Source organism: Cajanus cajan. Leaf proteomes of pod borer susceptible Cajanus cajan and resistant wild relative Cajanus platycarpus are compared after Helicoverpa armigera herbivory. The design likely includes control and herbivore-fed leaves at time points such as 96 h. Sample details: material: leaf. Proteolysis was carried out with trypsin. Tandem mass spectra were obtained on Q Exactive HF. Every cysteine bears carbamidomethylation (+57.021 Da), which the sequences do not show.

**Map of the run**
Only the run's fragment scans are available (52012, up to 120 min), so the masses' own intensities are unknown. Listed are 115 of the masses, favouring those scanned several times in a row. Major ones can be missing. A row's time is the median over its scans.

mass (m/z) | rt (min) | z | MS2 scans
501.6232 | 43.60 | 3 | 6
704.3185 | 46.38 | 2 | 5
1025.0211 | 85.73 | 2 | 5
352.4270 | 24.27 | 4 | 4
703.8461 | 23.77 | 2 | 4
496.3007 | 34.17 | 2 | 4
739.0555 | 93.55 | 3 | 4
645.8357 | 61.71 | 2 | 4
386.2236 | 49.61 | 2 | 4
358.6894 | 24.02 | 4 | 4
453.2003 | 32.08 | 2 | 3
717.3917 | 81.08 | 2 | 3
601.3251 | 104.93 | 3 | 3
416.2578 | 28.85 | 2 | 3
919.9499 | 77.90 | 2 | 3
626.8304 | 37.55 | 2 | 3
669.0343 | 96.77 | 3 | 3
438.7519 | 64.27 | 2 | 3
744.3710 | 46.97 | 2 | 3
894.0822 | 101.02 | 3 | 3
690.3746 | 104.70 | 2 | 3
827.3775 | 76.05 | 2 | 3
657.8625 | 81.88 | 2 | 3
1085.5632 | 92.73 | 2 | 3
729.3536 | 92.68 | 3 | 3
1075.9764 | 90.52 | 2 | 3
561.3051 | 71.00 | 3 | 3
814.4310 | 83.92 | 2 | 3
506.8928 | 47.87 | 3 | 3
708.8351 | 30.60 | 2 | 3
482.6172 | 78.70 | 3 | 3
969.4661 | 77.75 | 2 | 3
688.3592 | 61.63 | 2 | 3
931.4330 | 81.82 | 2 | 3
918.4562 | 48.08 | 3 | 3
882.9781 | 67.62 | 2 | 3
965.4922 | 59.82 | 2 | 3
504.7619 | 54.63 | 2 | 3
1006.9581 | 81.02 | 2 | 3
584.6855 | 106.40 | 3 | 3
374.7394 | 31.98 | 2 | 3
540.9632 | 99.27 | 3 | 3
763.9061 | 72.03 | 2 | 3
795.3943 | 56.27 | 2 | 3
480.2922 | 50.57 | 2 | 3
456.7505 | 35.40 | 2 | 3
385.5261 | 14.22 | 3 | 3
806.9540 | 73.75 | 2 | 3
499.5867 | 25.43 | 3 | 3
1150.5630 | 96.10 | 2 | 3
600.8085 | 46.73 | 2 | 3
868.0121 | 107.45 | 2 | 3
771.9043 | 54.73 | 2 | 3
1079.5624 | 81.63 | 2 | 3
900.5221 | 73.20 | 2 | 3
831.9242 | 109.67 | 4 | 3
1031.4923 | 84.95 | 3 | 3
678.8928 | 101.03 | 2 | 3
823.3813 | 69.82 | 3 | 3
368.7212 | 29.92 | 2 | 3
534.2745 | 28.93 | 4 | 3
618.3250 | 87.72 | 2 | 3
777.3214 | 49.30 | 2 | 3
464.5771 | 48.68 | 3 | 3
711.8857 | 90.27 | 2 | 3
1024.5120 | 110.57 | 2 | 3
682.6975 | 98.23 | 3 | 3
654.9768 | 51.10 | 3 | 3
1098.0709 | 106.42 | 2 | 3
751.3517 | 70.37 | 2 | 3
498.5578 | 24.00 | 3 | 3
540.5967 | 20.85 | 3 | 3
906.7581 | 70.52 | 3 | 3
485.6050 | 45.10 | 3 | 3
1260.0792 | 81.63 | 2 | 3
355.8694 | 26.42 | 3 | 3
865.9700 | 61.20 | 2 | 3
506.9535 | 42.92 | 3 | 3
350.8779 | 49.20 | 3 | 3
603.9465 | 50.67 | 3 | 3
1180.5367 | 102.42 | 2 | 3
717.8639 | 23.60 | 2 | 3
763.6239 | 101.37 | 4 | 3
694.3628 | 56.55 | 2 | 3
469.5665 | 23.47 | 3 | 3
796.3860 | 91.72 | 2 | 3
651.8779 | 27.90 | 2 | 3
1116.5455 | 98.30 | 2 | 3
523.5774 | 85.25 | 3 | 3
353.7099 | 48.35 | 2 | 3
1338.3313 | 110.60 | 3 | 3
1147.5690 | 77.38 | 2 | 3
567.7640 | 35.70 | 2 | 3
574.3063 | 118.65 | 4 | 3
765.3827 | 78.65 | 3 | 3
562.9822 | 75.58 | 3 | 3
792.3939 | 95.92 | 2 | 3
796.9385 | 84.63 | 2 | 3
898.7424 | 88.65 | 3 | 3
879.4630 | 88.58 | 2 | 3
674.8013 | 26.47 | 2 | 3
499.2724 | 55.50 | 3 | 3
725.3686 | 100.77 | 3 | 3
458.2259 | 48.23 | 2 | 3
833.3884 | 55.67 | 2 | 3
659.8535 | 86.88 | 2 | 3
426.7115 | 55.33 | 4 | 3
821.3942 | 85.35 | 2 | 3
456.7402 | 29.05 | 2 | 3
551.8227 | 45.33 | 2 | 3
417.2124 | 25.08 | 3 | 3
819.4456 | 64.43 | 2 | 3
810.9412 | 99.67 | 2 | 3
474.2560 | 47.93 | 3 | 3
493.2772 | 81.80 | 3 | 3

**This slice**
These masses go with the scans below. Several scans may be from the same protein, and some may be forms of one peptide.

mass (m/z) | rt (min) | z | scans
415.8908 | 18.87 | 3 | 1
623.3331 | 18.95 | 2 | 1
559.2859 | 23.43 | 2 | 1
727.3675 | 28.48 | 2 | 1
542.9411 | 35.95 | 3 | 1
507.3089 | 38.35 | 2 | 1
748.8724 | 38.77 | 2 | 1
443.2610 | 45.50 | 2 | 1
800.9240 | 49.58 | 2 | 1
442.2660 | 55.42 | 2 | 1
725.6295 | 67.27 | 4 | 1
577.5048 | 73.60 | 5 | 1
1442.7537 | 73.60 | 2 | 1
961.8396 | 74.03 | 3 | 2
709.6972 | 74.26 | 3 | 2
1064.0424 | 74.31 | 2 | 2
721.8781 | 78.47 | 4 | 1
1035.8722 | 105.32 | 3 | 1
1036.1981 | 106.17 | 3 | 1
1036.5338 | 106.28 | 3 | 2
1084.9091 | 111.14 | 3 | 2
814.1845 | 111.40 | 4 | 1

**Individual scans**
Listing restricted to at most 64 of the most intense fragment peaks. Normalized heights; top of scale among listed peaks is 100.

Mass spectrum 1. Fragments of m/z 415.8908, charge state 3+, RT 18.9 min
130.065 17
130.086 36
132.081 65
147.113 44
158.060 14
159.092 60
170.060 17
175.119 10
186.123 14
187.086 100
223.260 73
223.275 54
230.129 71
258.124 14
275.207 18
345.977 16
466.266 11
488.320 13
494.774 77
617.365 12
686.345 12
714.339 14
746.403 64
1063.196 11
Likeliest peptide: AWGGKEENVKK, 99%
Peaks accounted for:
494.77 y9^2
230.13 a2
746.40 y6
159.09 Imm-W
147.11 y1
130.09 y1-17
275.21 y2
186.12 int(GK)
258.12 b2
488.32 y4
617.37 y5
466.27 y8^2

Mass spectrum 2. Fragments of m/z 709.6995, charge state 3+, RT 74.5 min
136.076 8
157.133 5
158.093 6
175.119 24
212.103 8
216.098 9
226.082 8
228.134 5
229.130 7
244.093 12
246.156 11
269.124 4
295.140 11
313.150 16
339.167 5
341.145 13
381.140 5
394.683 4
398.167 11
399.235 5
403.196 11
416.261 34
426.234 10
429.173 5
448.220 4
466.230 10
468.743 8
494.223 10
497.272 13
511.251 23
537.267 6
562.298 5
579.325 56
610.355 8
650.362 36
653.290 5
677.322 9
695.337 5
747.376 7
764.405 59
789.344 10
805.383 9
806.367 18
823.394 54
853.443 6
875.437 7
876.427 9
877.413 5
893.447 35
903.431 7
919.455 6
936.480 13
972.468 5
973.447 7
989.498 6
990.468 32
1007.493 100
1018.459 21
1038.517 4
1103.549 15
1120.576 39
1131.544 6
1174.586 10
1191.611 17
Likeliest peptide: IGPNEPSQLAINENAYGLAR, 99%
Peaks accounted for:
1007.49 y9
764.41 y7
579.33 y5
823.39 b8
1120.58 y10
650.36 y6
893.45 y8
416.26 y4
990.47 y9-17
175.12 y1
511.25 b5
806.37 b8-17
1191.61 y11
313.15 int(PSQ)
1103.55 y10-17
341.15 int(PNE)
936.48 b9
497.27 int(PSQLA)
244.09 int(NE)
246.16 y2
295.14 int(PSQ-18)
398.17 int(GPNE)
426.23 int(PSQL)
494.22 b5-17
1174.59 y11-17
805.38 b8-18
216.10 int(SQ)
677.32 b7-18
876.43 y8-17
136.08 Imm-Y
226.08 int(NE-18)
610.36 int(PSQLAI)
212.10 int(PN)
875.44 y8-18
229.13 y2-17
747.38 y7-17
919.46 b9-17
989.50 b10-18
158.09 y1-17
429.17 int(NENA)
228.13 int(IN)
653.29 int(PNEPSQ)
695.34 b7
562.30 y5-17
399.24 y4-17
269.12 int(GPN)

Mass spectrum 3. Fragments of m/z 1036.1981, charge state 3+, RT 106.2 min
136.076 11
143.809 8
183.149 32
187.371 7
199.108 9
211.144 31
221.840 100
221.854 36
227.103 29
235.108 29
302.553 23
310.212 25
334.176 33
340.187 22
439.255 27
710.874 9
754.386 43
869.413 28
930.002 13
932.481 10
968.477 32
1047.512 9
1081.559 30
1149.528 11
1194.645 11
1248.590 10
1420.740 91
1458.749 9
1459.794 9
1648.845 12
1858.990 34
Likeliest peptide: YAVICQEN[+0.9840]GLVPIVEPEILVDGAHDINK, 85%; else YAVICQ[+0.9840]ENGLVPIVEPEILVDGAHDINK, 5%
These differ only in where the modification sits.
Fragments explained for the first candidate:
1420.74 y13
754.39 y7
1858.99 y17
334.18 b3
183.15 int(PI-28)
968.48 y9
211.14 int(PI)
1081.56 y10
235.11 b2
227.10 int(EP)
869.41 y8
439.26 int(PIVE)
310.21 int(LVP)
340.19 int(PEI)
930.00 y17^2
1648.85 y15
1194.65 y11
1149.53 b10
136.08 Imm-Y
1248.59 b11
710.87 y13^2
199.11 int(EP-28)

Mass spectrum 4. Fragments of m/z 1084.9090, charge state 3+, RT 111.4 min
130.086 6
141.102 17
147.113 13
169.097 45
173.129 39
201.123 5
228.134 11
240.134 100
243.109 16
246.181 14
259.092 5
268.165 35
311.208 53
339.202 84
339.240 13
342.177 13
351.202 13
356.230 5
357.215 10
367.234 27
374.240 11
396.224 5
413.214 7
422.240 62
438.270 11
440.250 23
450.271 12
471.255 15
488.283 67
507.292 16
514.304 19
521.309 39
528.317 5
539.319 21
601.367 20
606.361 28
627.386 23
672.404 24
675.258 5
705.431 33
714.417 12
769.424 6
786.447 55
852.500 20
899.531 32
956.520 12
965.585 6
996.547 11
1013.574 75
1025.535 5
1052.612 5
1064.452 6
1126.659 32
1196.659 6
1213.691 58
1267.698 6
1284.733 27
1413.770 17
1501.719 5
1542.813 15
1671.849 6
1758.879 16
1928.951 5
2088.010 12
Likeliest peptide: TVPAAVPAVVFLSGGQSEEEASLNLNAINQVK, 99%
Peaks accounted for:
240.13 int(PAA)
339.20 int(VPAA)
1013.57 y9
488.28 y4
422.24 b5-18
1213.69 y11
786.45 y7
169.10 int(PA)
521.31 b6-18
173.13 a2
268.17 int(VPA)
899.53 y8
1126.66 y10
1284.73 y12
367.23 int(VPAV)
672.40 y6
440.25 b5
627.39 int(PAVVFL)
539.32 b6
601.37 y5
514.30 int(PAVVF)
1413.77 y13
141.10 int(PA-28)
1758.88 y16
243.11 int(NQ)
507.29 y9^2
1542.81 y14
471.26 y4-17
246.18 y2
351.20 b4-18
147.11 y1
342.18 int(NLN)
450.27 y8^2
2088.01 y20
228.13 int(LN)
374.24 y3
996.55 y9-17
357.22 y3-17
413.21 int(NLNA)
130.09 y1-17
1196.66 y11-17
1671.85 y15
769.42 y7-17
1267.70 y12-17
259.09 int(EE)
356.23 y3-18
201.12 b2
1052.61 b11

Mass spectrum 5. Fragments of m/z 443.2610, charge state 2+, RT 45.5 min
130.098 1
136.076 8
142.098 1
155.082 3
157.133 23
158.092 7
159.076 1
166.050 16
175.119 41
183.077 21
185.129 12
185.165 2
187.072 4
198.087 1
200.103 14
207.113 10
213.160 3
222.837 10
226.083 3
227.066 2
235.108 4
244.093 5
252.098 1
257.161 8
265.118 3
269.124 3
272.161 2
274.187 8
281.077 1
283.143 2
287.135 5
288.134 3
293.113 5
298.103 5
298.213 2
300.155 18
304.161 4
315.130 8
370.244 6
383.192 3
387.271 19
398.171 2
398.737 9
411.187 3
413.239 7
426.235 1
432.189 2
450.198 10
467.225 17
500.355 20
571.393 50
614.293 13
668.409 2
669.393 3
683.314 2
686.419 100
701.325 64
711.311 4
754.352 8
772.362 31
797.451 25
Likeliest peptide: AQDALLVR, 99%
Peaks accounted for:
686.42 y6
571.39 y5
175.12 y1
797.45 y7-17
157.13 int(AL-28)
183.08 b2-17
500.36 y4
387.27 y3
300.16 int(DAL)
200.10 b2
185.13 int(AL)
398.74 y7-18^2
274.19 y2
257.16 y2-17
315.13 b3
413.24 int(DALL)
158.09 y1-17
370.24 y3-17
298.10 b3-17
244.09 int(QD)
287.14 a3
187.07 int(DA)
669.39 y6-17
213.16 int(LV)
298.21 int(ALL)
185.17 int(LV-28)
668.41 y6-18
159.08 int(DA-28)

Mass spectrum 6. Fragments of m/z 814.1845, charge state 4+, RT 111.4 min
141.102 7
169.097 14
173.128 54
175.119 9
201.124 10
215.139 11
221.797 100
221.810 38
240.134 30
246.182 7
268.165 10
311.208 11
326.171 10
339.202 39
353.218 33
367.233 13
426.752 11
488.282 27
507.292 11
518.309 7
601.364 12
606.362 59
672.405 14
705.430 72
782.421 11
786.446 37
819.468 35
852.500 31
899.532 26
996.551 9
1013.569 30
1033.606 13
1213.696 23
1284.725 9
Likeliest peptide: TVPAAVPAVVFLSGGQSEEEASLNLNAINQVK picked at isotope +1, 90%
Peaks accounted for:
173.13 a2
339.20 int(VPAA)
786.45 y7
1013.57 y9
240.13 int(PAA)
488.28 y4
899.53 y8
1213.70 y11
672.41 y6
367.23 int(VPAV)
601.36 y5
507.29 y9^2
201.12 b2
268.17 int(VPA)
996.55 y9-17
1284.73 y12
246.18 y2

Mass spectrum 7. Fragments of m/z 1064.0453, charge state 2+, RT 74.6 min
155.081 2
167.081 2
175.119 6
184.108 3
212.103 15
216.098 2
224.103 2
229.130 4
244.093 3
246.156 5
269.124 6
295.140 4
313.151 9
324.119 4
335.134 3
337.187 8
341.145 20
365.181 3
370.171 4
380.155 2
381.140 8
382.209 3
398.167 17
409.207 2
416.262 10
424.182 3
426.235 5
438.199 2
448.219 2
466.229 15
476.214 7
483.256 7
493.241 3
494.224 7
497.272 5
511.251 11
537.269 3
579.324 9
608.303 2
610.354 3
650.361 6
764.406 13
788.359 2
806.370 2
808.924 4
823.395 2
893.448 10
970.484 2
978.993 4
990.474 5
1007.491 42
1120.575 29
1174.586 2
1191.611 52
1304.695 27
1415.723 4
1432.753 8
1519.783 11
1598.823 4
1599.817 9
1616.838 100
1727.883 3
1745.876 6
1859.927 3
Same neutral mass as scan 2, in a different charge state and at about the same time. Recurring here: scan 2's y4, y5, y6, y7, y8, y9, y10 and y11.
Likeliest peptide: IGPNEPSQLAINENAYGLAR, 99%
Peaks accounted for:
1616.84 y15
1191.61 y11
1007.49 y9
1120.58 y10
1304.70 y12
341.15 int(PNE)
398.17 int(GPNE)
212.10 int(PN)
764.41 y7
1519.78 y14
511.25 b5
893.45 y8
416.26 y4
313.15 int(PSQ)
1599.82 y15-17
579.32 y5
1432.75 y13
494.22 b5-17
483.26 a5
650.36 y6
1745.88 y16
175.12 y1
269.12 int(GPN)
426.24 int(PSQL)
497.27 int(PSQLA)
246.16 y2
978.99 y18^2
229.13 y2-17
295.14 int(PSQ-18)
808.92 y15^2
1598.82 y15-18
1415.72 y13-17
493.24 b5-18
244.09 int(NE)
184.11 int(PN-28)
365.18 b4-17
1859.93 y17
610.35 int(PSQLAI)
382.21 b4
1727.88 y16-18
216.10 int(SQ)
823.40 b8
438.20 int(PNEP)
608.30 b6
155.08 int(GP)
970.48 y18-17^2
806.37 b8-17
1174.59 y11-17

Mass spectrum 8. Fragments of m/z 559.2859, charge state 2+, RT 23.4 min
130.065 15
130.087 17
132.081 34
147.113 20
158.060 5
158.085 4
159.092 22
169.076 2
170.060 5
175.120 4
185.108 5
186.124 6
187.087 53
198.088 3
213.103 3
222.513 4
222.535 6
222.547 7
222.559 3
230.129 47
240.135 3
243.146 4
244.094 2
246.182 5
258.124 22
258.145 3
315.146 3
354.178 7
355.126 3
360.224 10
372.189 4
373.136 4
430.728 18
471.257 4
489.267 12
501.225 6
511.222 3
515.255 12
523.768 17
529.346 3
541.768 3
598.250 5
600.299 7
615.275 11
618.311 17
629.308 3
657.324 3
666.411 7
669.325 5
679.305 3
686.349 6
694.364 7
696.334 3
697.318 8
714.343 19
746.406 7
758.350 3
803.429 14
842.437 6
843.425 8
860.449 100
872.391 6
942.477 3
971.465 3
Relative to scan 1, the neutral mass is about 128.09 Da lighter. Shared peaks include scan 1's b2 and y1. Shifted by that mass, divided by the ion's charge: scan 1's y4 to 360.22 (y3 here), y5 to 489.27 (y4 here), y6 to 618.31 (y5 here), y9^2 to 430.73 (y8^2 here).
Likeliest peptide: AWGGKEENVK, 99%
Peaks accounted for:
860.45 y8
230.13 a2
159.09 Imm-W
258.12 b2
147.11 y1
430.73 y8^2
618.31 y5
523.77 y9^2
130.09 y1-17
803.43 y7
489.27 y4
515.26 y9-17^2
360.22 y3
843.43 y8-17
600.30 y5-18
746.41 y6
186.12 int(GK)
842.44 y8-18
872.39 b8
246.18 y2
373.14 int(EEN)
372.19 int(GGKE)
471.26 y4-18
243.15 int(GGK)
758.35 b7
355.13 int(EEN-18)
971.47 b9
258.15 int(KE)
629.31 b6
240.14 int(KE-18)
315.15 b3
244.09 int(EN)

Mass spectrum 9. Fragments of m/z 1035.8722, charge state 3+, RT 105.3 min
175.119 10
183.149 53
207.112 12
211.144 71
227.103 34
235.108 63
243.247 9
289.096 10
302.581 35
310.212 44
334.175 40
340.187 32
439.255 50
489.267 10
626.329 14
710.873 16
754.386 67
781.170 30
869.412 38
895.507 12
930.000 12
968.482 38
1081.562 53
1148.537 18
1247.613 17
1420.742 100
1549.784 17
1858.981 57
Compared with scan 3, the neutral mass is about 0.98 Da lighter. Shared peaks include that scan's y7, y8, y9, y10, y13, y13^2, y17 and y17^2. Moved by the same mass: scan 3's b10 to 1148.54, b11 to 1247.61.
Likeliest peptide: YAVICQENGLVPIVEPEILVDGAHDINK, 90%
Peaks accounted for:
1420.74 y13
211.14 int(PI)
754.39 y7
235.11 b2
1858.98 y17
183.15 int(PI-28)
1081.56 y10
439.26 int(PIVE)
310.21 int(LVP)
334.18 b3
869.41 y8
968.48 y9
227.10 int(EP)
340.19 int(PEI)
1148.54 b10
1549.78 y14
1247.61 b11
710.87 y13^2
626.33 y5
930.00 y17^2
207.11 a2
289.10 int(CQ)
489.27 y4

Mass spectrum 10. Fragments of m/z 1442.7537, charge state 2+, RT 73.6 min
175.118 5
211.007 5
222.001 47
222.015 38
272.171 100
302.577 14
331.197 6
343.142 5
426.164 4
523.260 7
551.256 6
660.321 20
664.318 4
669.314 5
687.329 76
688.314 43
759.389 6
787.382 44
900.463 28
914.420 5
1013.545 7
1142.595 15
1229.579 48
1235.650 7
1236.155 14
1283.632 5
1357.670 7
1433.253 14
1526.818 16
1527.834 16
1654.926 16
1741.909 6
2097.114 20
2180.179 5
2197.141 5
Likeliest peptide: ALNDHHVLLEGTLLKPNMVTPGSDSPK picked at isotope +1, 90%
Peaks accounted for:
687.33 y7
1229.58 y12
787.38 b7
688.31 b6
900.46 b8
2097.11 y20
660.32 a6
1527.83 b14+i
1654.93 b15
1526.82 b14
1142.60 b10
1236.16 y23^2+i
1433.25 p-18^2
1013.55 b9
523.26 a5
1357.67 y13
1235.65 y23^2
551.26 b5
331.20 y3
1741.91 y17
759.39 a7
1283.63 b12-17
2197.14 b20
669.31 y7-18
343.14 int(PNM)

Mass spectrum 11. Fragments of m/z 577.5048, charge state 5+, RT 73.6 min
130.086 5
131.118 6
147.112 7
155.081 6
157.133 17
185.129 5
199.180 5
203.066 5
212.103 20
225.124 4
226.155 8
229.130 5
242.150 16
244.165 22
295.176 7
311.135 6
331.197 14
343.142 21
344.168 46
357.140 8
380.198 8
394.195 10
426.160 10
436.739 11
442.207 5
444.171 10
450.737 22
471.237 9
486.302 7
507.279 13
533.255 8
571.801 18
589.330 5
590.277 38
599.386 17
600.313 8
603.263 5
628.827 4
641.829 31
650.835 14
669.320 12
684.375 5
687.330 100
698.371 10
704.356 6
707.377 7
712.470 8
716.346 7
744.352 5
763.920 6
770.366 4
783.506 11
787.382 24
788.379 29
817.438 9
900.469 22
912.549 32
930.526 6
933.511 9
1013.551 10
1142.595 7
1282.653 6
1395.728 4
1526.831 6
Likeliest peptide: ALNDHHVLLEGTLLKPNMVTPGSDSPK, 99%
Peaks accounted for:
687.33 y7
344.17 y7^2
590.28 y6
641.83 b12-18^2
788.38 y8
787.38 b7
244.17 y2
450.74 b8^2
900.47 b8
343.14 int(PNM)
212.10 int(PN)
571.80 b10^2
157.13 a2
331.20 y3
650.84 b12^2
507.28 b9^2
669.32 y7-18
394.20 b7^2
444.17 int(PGSDS)
1013.55 b9
698.37 b13-18^2
933.51 b17^2
471.24 int(KPNM)
600.31 b11^2
533.26 y5
357.14 int(PGSD)
226.16 y2-18
707.38 b13^2
147.11 y1
1142.60 b10
155.08 int(PG)
763.92 b14^2
1526.83 b14
1282.65 b12-18
185.13 b2
203.07 int(SD)
130.09 y1-17
1395.73 b13-18

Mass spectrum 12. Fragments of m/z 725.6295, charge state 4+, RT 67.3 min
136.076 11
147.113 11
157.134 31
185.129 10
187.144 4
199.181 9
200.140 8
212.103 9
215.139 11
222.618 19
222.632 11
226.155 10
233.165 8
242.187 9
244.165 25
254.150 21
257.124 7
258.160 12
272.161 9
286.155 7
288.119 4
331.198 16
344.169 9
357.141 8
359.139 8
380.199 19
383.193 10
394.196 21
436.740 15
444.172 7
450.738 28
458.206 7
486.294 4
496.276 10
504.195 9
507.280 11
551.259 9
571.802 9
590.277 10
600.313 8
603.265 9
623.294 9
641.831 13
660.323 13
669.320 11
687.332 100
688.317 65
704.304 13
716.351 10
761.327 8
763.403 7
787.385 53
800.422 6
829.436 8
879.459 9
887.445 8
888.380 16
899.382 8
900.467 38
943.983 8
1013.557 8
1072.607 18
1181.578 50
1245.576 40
Relative to scan 11, this peptide measures about 16.00 Da heavier. The peaks in common include that scan's b10^2, b11^2, y1, y2, y3, y6, y7 and y7^2.
Likeliest peptide: ALNDHHVLLEGTLLKPNM[+15.9949]VTPGSDSPK, 99%
Peaks accounted for:
687.33 y7
688.32 b6
787.39 b7
1181.58 y12-64
1245.58 y12
900.47 b8
157.13 a2
450.74 b8^2
244.17 y2
394.20 b7^2
254.15 int(GTL-18)
331.20 y3
660.32 a6
641.83 b12-18^2
669.32 y7-18
147.11 y1
507.28 b9^2
215.14 int(TL)
226.16 y2-18
590.28 y6
185.13 b2
551.26 b5
344.17 y7^2
242.19 int(LK)
212.10 int(PN)
571.80 b10^2
879.46 y17^2
623.29 y12^2
272.16 int(GTL)
504.20 int(NDHH)
600.31 b11^2
943.98 y18^2
357.14 int(PGSD)
359.14 int(PNM[+15.9949])
1013.56 b9
887.45 y9
829.44 y23^3
444.17 int(PGSDS)
458.21 int(PNM[+15.9949]V)
800.42 y15^2
187.14 int(TL-28)
288.12 int(EGT)

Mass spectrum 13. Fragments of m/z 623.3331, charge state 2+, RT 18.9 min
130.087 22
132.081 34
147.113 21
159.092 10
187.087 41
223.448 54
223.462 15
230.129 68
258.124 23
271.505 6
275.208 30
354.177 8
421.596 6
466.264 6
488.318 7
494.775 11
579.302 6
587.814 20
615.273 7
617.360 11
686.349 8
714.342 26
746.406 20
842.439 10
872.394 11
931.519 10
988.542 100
Same neutral mass as scan 1, at another charge and at about the same time. The peaks in common include scan 1's b2, y1, y2, y4, y5, y6, y8^2 and y9^2.
Likeliest peptide: AWGGKEENVKK, 99%
Peaks accounted for:
988.54 y9
230.13 a2
275.21 y2
258.12 b2
130.09 y1-17
147.11 y1
746.41 y6
587.81 y10^2
494.78 y9^2
872.39 b8
617.36 y5
159.09 Imm-W
931.52 y8
488.32 y4
579.30 y10-17^2
466.26 y8^2

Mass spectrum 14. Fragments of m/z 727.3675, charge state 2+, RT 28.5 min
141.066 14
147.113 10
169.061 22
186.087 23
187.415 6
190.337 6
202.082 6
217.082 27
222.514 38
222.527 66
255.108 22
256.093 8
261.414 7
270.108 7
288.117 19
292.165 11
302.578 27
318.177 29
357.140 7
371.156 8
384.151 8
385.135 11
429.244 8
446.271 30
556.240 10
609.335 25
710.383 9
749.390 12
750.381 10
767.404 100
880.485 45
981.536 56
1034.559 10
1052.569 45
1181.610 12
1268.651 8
Likeliest peptide: ANSEATLGTYKGNK, 99%
Peaks accounted for:
767.40 y7
981.54 y9
880.49 y8
1052.57 y10
446.27 y4
318.18 y3
217.08 int(SE)
609.34 y5
186.09 b2
255.11 b3-18
169.06 b2-17
288.12 int(SEA)
749.39 y7-18
1181.61 y11
385.14 b4-17
292.17 int(YK)
750.38 y7-17
147.11 y1
556.24 b6-18
1034.56 y10-18
710.38 y6
384.15 b4-18
1268.65 y12
429.24 y4-17
256.09 b3-17
270.11 int(SEA-18)
202.08 int(NS)

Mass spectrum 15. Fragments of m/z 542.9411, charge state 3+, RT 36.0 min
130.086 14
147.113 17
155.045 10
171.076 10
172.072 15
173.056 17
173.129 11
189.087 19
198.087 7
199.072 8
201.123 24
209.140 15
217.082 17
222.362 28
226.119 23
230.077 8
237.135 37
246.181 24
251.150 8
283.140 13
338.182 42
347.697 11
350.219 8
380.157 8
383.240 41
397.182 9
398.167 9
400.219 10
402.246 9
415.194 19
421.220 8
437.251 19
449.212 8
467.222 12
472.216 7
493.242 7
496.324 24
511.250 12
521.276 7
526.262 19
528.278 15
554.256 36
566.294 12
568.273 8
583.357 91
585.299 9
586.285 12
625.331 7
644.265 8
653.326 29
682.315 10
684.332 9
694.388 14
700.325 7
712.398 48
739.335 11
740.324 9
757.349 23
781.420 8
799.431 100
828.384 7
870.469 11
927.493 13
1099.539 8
Likeliest peptide: GNKDLGDGASESLHVK, 99%
Peaks accounted for:
799.43 y7
583.36 y5
712.40 y6
338.18 int(SLH)
383.24 y3
237.14 int(HV)
246.18 y2
496.32 y4
201.12 int(SL)
757.35 b8
189.09 int(SE-28)
437.25 int(SLHV)
415.19 b4
147.11 y1
173.06 int(GD)
217.08 int(SE)
528.28 b5
172.07 b2
209.14 int(HV-28)
694.39 y6-18
130.09 y1-17
927.49 y9
283.14 b3-17
467.22 int(ESLH)
511.25 b5-17
870.47 y8
739.34 b8-18
347.70 y6-18^2
173.13 int(SL-28)
400.22 y7^2
682.32 b7-18
155.05 b2-17
398.17 b4-17
585.30 b6
740.32 b8-17
397.18 b4-18
251.15 int(LH)
199.07 int(SE-18)
568.27 b6-17
230.08 int(GDG)
781.42 y7-18
350.22 int(LHV)
1099.54 y11
828.38 b9
700.33 b7

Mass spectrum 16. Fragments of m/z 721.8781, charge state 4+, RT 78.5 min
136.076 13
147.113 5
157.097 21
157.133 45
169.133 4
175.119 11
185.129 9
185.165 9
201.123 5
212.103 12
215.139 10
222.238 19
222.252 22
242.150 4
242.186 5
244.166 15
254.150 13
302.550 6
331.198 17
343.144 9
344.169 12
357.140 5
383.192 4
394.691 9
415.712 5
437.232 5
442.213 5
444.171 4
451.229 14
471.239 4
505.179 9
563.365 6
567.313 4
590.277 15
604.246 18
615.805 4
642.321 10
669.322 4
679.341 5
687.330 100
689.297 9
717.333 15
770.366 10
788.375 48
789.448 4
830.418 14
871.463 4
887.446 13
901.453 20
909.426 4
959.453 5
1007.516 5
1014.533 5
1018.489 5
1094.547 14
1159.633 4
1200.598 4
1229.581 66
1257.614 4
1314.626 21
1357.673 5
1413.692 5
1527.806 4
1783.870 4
Compared with scan 11, this peptide measures about 1.00 Da heavier. The peaks in common include that scan's b2, y1, y2, y3, y6, y7 and y7^2. Moved by the same mass, divided by the ion's charge: that scan's b7 to 788.38, b7^2 to 394.69, b8 to 901.45, b8^2 to 451.23, b9 to 1014.53.
Likeliest peptide: ALN[+0.9840]DHHVLLEGTLLKPNMVTPGSDSPK, 90%
Peaks accounted for:
687.33 y7
1229.58 y12
788.38 b7
157.13 a2
157.10 y3-18^2
901.45 b8
331.20 y3
244.17 y2
590.28 y6
451.23 b8^2
887.45 y9
212.10 int(PN)
344.17 y7^2
770.37 b7-18
215.14 int(TL)
642.32 b12-18^2
505.18 int(N[+0.9840]DHH)
689.30 b6
185.13 b2
343.14 int(PNM)
394.69 b7^2
1357.67 y13
679.34 y13^2
147.11 y1
442.21 int(PNMV)
1018.49 y10
357.14 int(PGSD)
201.12 int(VT)
1014.53 b9
242.19 int(LK)
669.32 y7-18
471.24 int(KPNM)
444.17 int(PGSDS)
1527.81 b14
1200.60 b11
871.46 y17^2

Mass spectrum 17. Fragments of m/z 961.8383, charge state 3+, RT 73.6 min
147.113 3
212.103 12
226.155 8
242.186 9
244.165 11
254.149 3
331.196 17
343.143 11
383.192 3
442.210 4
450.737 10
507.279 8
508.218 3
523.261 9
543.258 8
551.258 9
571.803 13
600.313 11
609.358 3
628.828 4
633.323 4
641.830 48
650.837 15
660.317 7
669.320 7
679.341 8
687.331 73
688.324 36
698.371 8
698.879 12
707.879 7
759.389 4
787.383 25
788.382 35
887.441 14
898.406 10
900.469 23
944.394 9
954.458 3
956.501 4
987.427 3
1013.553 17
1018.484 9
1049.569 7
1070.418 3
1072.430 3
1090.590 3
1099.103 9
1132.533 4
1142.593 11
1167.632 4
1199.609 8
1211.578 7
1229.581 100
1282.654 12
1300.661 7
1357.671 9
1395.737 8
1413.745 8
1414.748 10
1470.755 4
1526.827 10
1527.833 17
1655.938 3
Same neutral mass as scan 11, at another charge and at about the same time. Recurring here: that scan's b11^2, b12^2, b14, y1, y2, y3, y7 and y8.
Likeliest peptide: ALNDHHVLLEGTLLKPNMVTPGSDSPK, 99%
Peaks accounted for:
1229.58 y12
687.33 y7
641.83 b12-18^2
688.32 b6
788.38 y8
787.38 b7
900.47 b8
331.20 y3
1013.55 b9
1527.83 b14+i
650.84 b12^2
887.44 y9
571.80 b10^2
212.10 int(PN)
1282.65 b12-18
698.88 b13-18^2+i
600.31 b11^2
244.17 y2
1142.59 b10
343.14 int(PNM)
1414.75 b13+i
1526.83 b14
450.74 b8^2
1099.10 b20^2
523.26 a5
1357.67 y13
1018.48 y10
242.19 int(LK)
551.26 b5
1413.75 b13
679.34 y13^2
1395.74 b13-18
1199.61 b11
543.26 int(PNMVT)
698.37 b13-18^2
226.16 y2-18
507.28 b9^2
1211.58 y12-18
660.32 a6
669.32 y7-18
1300.66 b12
1132.53 y11
1470.76 y14
759.39 a7
442.21 int(PNMV)
1090.59 b20-17^2
147.11 y1

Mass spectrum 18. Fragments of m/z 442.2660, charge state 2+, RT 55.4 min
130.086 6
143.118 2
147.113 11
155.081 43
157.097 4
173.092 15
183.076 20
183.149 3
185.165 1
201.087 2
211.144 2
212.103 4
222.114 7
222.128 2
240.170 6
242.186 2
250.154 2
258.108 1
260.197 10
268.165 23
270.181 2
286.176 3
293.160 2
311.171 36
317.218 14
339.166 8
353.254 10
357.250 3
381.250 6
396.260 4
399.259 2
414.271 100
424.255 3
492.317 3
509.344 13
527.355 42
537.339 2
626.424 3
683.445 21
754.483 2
Likeliest peptide: EAGVLPGIK, 99%
Peaks accounted for:
414.27 y4
155.08 int(PG)
527.36 y5
268.17 int(LPG)
683.45 y7
183.08 b2-18
173.09 a2
317.22 y3
147.11 y1
260.20 y2
339.17 b4-18
130.09 y1-17
381.25 int(LPGI)
396.26 y4-18
157.10 int(GV)
626.42 y6
183.15 int(LP-28)
211.14 int(LP)
270.18 int(GVL)
754.48 y8
201.09 b2
242.19 y2-18
258.11 b3

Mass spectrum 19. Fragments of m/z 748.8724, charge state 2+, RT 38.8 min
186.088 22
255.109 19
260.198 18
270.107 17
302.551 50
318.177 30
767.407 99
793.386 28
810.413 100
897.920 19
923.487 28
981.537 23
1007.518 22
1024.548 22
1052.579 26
Likeliest peptide: ANSEATLGTYK[+43.0058]GNK, 35%
Peaks accounted for:
810.41 y7
318.18 y3
793.39 y7-17
923.49 y8
1024.55 y9
186.09 b2
1007.52 y9-17
255.11 b3-18

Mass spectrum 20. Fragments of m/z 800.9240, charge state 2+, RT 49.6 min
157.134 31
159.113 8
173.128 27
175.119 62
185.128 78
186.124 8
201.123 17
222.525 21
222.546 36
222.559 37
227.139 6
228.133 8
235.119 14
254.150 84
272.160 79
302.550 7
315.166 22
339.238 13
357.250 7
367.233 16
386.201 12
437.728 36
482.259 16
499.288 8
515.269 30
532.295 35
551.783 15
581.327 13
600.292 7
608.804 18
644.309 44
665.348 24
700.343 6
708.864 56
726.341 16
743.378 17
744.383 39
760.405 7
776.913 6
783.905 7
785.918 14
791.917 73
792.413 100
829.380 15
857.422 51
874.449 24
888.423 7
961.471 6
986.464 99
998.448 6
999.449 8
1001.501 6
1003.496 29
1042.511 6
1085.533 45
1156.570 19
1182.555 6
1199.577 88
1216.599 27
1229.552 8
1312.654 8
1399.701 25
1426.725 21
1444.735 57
Likeliest peptide: LASINVENVESNRR, 99%
Peaks accounted for:
792.41 p-17^2
986.46 y8-17
1199.58 y10-17
254.15 b3-18
272.16 b3
185.13 b2
791.92 p-18^2
175.12 y1
708.86 y12^2
857.42 y7-17
1085.53 y9-17
644.31 y5-17
744.38 y13^2
437.73 y7^2
532.30 y4
157.13 a2
515.27 y4-17
1003.50 y8
1216.60 y10
173.13 int(SI-28)
1399.70 y12-17
665.35 y11^2
874.45 y7
315.17 int(SIN)
1426.73 b13
608.80 y10^2
743.38 y6-17
201.12 int(SI)
482.26 b5-17
367.23 b4-18
551.78 y9^2
581.33 b6-17
386.20 int(ASIN)
1312.65 y11-17
499.29 b5
228.13 int(IN)
600.29 y10-17^2
760.41 y6
700.34 y12-17^2

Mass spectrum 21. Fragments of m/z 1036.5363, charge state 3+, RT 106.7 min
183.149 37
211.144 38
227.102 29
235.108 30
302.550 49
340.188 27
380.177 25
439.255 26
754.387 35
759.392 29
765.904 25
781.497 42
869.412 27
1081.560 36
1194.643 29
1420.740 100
Likeliest peptide: YAVICQENGLVPIVEPEILVDGAHDINK picked at isotope +2, 50%; else YAVICQEN[+0.9840]GLVPIVEPEILVDGAHDINK picked at isotope +1, 5%
The 1 Da shift has two readings: isotope or deamidation.
Fragments explained for the first candidate:
1420.74 y13
211.14 int(PI)
183.15 int(PI-28)
1081.56 y10
754.39 y7
235.11 b2
1194.64 y11
227.10 int(EP)
340.19 int(PEI)
869.41 y8
439.26 int(PIVE)

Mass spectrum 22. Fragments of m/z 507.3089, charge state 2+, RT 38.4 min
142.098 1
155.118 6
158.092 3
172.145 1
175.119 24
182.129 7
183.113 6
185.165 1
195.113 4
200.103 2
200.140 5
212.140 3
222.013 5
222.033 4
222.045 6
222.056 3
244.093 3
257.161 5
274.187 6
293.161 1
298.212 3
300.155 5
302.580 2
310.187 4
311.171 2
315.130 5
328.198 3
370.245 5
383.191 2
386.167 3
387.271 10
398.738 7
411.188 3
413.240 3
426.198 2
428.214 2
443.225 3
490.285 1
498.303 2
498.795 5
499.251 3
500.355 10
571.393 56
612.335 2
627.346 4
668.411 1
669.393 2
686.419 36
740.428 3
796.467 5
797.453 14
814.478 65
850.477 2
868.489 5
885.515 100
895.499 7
Compared with scan 5, the neutral mass is about 128.10 Da heavier. The peaks in common include scan 5's y1, y2, y3, y4, y5 and y6. Shifted by that mass: that scan's b2 to 328.20 (b3 here), b3 to 443.23 (b4 here).
Likeliest peptide: KAQDALLVR, 99%
Peaks accounted for:
885.52 y8
814.48 y7
571.39 y5
686.42 y6
175.12 y1
797.45 y7-17
500.36 y4
387.27 y3
182.13 b2-18
398.74 y7-18^2
183.11 b2-17
274.19 y2
200.14 b2
498.80 p-17^2
315.13 int(AQD)
300.16 int(DAL)
257.16 y2-17
796.47 y7-18
370.25 y3-17
868.49 y8-17
310.19 b3-18
627.35 b6
158.09 y1-17
740.43 b7
443.23 b4
386.17 int(AQDA)
298.21 int(ALL)
328.20 b3
413.24 int(DALL)
244.09 int(QD)
428.21 int(QDAL)
669.39 y6-17
311.17 b3-17
200.10 int(AQ)
426.20 b4-17
498.30 p-18^2
172.15 a2
668.41 y6-18

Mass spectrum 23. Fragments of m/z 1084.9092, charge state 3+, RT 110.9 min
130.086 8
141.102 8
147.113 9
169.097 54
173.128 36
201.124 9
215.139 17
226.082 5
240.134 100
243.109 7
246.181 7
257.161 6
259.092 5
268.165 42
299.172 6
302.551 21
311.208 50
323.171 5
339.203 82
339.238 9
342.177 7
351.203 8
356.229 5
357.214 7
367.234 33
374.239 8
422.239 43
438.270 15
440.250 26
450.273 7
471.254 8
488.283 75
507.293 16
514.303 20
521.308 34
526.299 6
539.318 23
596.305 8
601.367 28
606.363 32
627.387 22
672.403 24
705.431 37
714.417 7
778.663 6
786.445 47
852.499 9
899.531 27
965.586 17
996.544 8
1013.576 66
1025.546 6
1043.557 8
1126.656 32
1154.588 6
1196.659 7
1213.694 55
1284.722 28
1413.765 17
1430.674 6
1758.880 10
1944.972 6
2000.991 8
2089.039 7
The same precursor as scan 4. The peaks in common include scan 4's y8^2, y9, y9^2, y10, y11, y12, y13 and y16.
Likeliest peptide: TVPAAVPAVVFLSGGQSEEEASLNLNAINQVK, 99%
Peaks accounted for:
240.13 int(PAA)
339.20 int(VPAA)
488.28 y4
1013.58 y9
1213.69 y11
169.10 int(PA)
786.45 y7
422.24 b5-18
268.17 int(VPA)
173.13 a2
521.31 b6-18
367.23 int(VPAV)
1126.66 y10
1284.72 y12
601.37 y5
899.53 y8
440.25 b5
672.40 y6
539.32 b6
627.39 int(PAVVFL)
514.30 int(PAVVF)
1413.77 y13
507.29 y9^2
1758.88 y16
147.11 y1
201.12 b2
141.10 int(PA-28)
374.24 y3
996.54 y9-17
130.09 y1-17
351.20 b4-18
2000.99 y19
471.25 y4-17
243.11 int(NQ)
246.18 y2
450.27 y8^2
357.21 y3-17
342.18 int(NLN)
1196.66 y11-17
299.17 int(LNA)
356.23 y3-18
259.09 int(EE)

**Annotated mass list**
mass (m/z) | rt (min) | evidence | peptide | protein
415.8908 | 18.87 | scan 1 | AWGGKEENVKK | Fructose-bisphosphate aldolase (A0A151R1P9)
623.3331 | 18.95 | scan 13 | AWGGKEENVKK | Fructose-bisphosphate aldolase (A0A151R1P9)
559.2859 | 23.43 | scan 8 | AWGGKEENVK | Fructose-bisphosphate aldolase (A0A151R1P9)
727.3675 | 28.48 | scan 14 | ANSEATLGTYKGNK | Fructose-bisphosphate aldolase (A0A151R1P9)
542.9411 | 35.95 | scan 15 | GNKDLGDGASESLHVK | Fructose-bisphosphate aldolase (A0A151R1P9)
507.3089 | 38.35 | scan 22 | KAQDALLVR | Fructose-bisphosphate aldolase (A0A151R1P9)
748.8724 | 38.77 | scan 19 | ANSEATLGTYK[+43.0058]GNK (only a guess) | Fructose-bisphosphate aldolase (A0A151R1P9), if the peptide is right
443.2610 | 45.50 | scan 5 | AQDALLVR | Fructose-bisphosphate aldolase (A0A151R1P9)
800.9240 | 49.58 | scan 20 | LASINVENVESNRR | Fructose-bisphosphate aldolase (A0A151R1P9)
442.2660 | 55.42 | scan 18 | EAGVLPGIK | Fructose-bisphosphate aldolase (A0A151R1P9)
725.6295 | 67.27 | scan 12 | ALNDHHVLLEGTLLKPNM[+15.9949]VTPGSDSPK | Fructose-bisphosphate aldolase (A0A151R1P9)
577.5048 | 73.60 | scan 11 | ALNDHHVLLEGTLLKPNMVTPGSDSPK | Fructose-bisphosphate aldolase (A0A151R1P9)
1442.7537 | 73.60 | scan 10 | ALNDHHVLLEGTLLKPNMVTPGSDSPK picked at isotope +1 | Fructose-bisphosphate aldolase (A0A151R1P9)
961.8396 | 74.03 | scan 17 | ALNDHHVLLEGTLLKPNMVTPGSDSPK | Fructose-bisphosphate aldolase (A0A151R1P9)
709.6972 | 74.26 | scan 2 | IGPNEPSQLAINENAYGLAR | Fructose-bisphosphate aldolase (A0A151R1P9)
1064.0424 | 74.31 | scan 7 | IGPNEPSQLAINENAYGLAR | Fructose-bisphosphate aldolase (A0A151R1P9)
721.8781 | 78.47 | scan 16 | ALN[+0.9840]DHHVLLEGTLLKPNMVTPGSDSPK | Fructose-bisphosphate aldolase (A0A151R1P9)
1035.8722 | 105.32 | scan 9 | YAVICQENGLVPIVEPEILVDGAHDINK | Fructose-bisphosphate aldolase (A0A151R1P9)
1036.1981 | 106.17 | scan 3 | YAVICQEN[+0.9840]GLVPIVEPEILVDGAHDINK (site uncertain) | Fructose-bisphosphate aldolase (A0A151R1P9)
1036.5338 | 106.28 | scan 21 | YAVICQENGLVPIVEPEILVDGAHDINK picked at isotope +2 (uncertain) | Fructose-bisphosphate aldolase (A0A151R1P9), if the peptide is right
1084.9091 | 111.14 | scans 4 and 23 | TVPAAVPAVVFLSGGQSEEEASLNLNAINQVK | Fructose-bisphosphate aldolase (A0A151R1P9)
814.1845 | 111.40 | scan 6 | TVPAAVPAVVFLSGGQSEEEASLNLNAINQVK picked at isotope +1 | Fructose-bisphosphate aldolase (A0A151R1P9)

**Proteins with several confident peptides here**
- Scans 1, 2, 3, 4, 5, 6, 7, 8, 9, 10, 11, 12, 13, 14, 15, 16, 17, 18, 20, 22 and 23: 12 peptides of Fructose-bisphosphate aldolase (KK1_042361, A0A151R1P9). These scans cover residues 40-53, 95-103, 149-196, 211-237, 254-285, 307-325 and 328-354 of its 358 residues. Scans 19 and 21 may belong here too.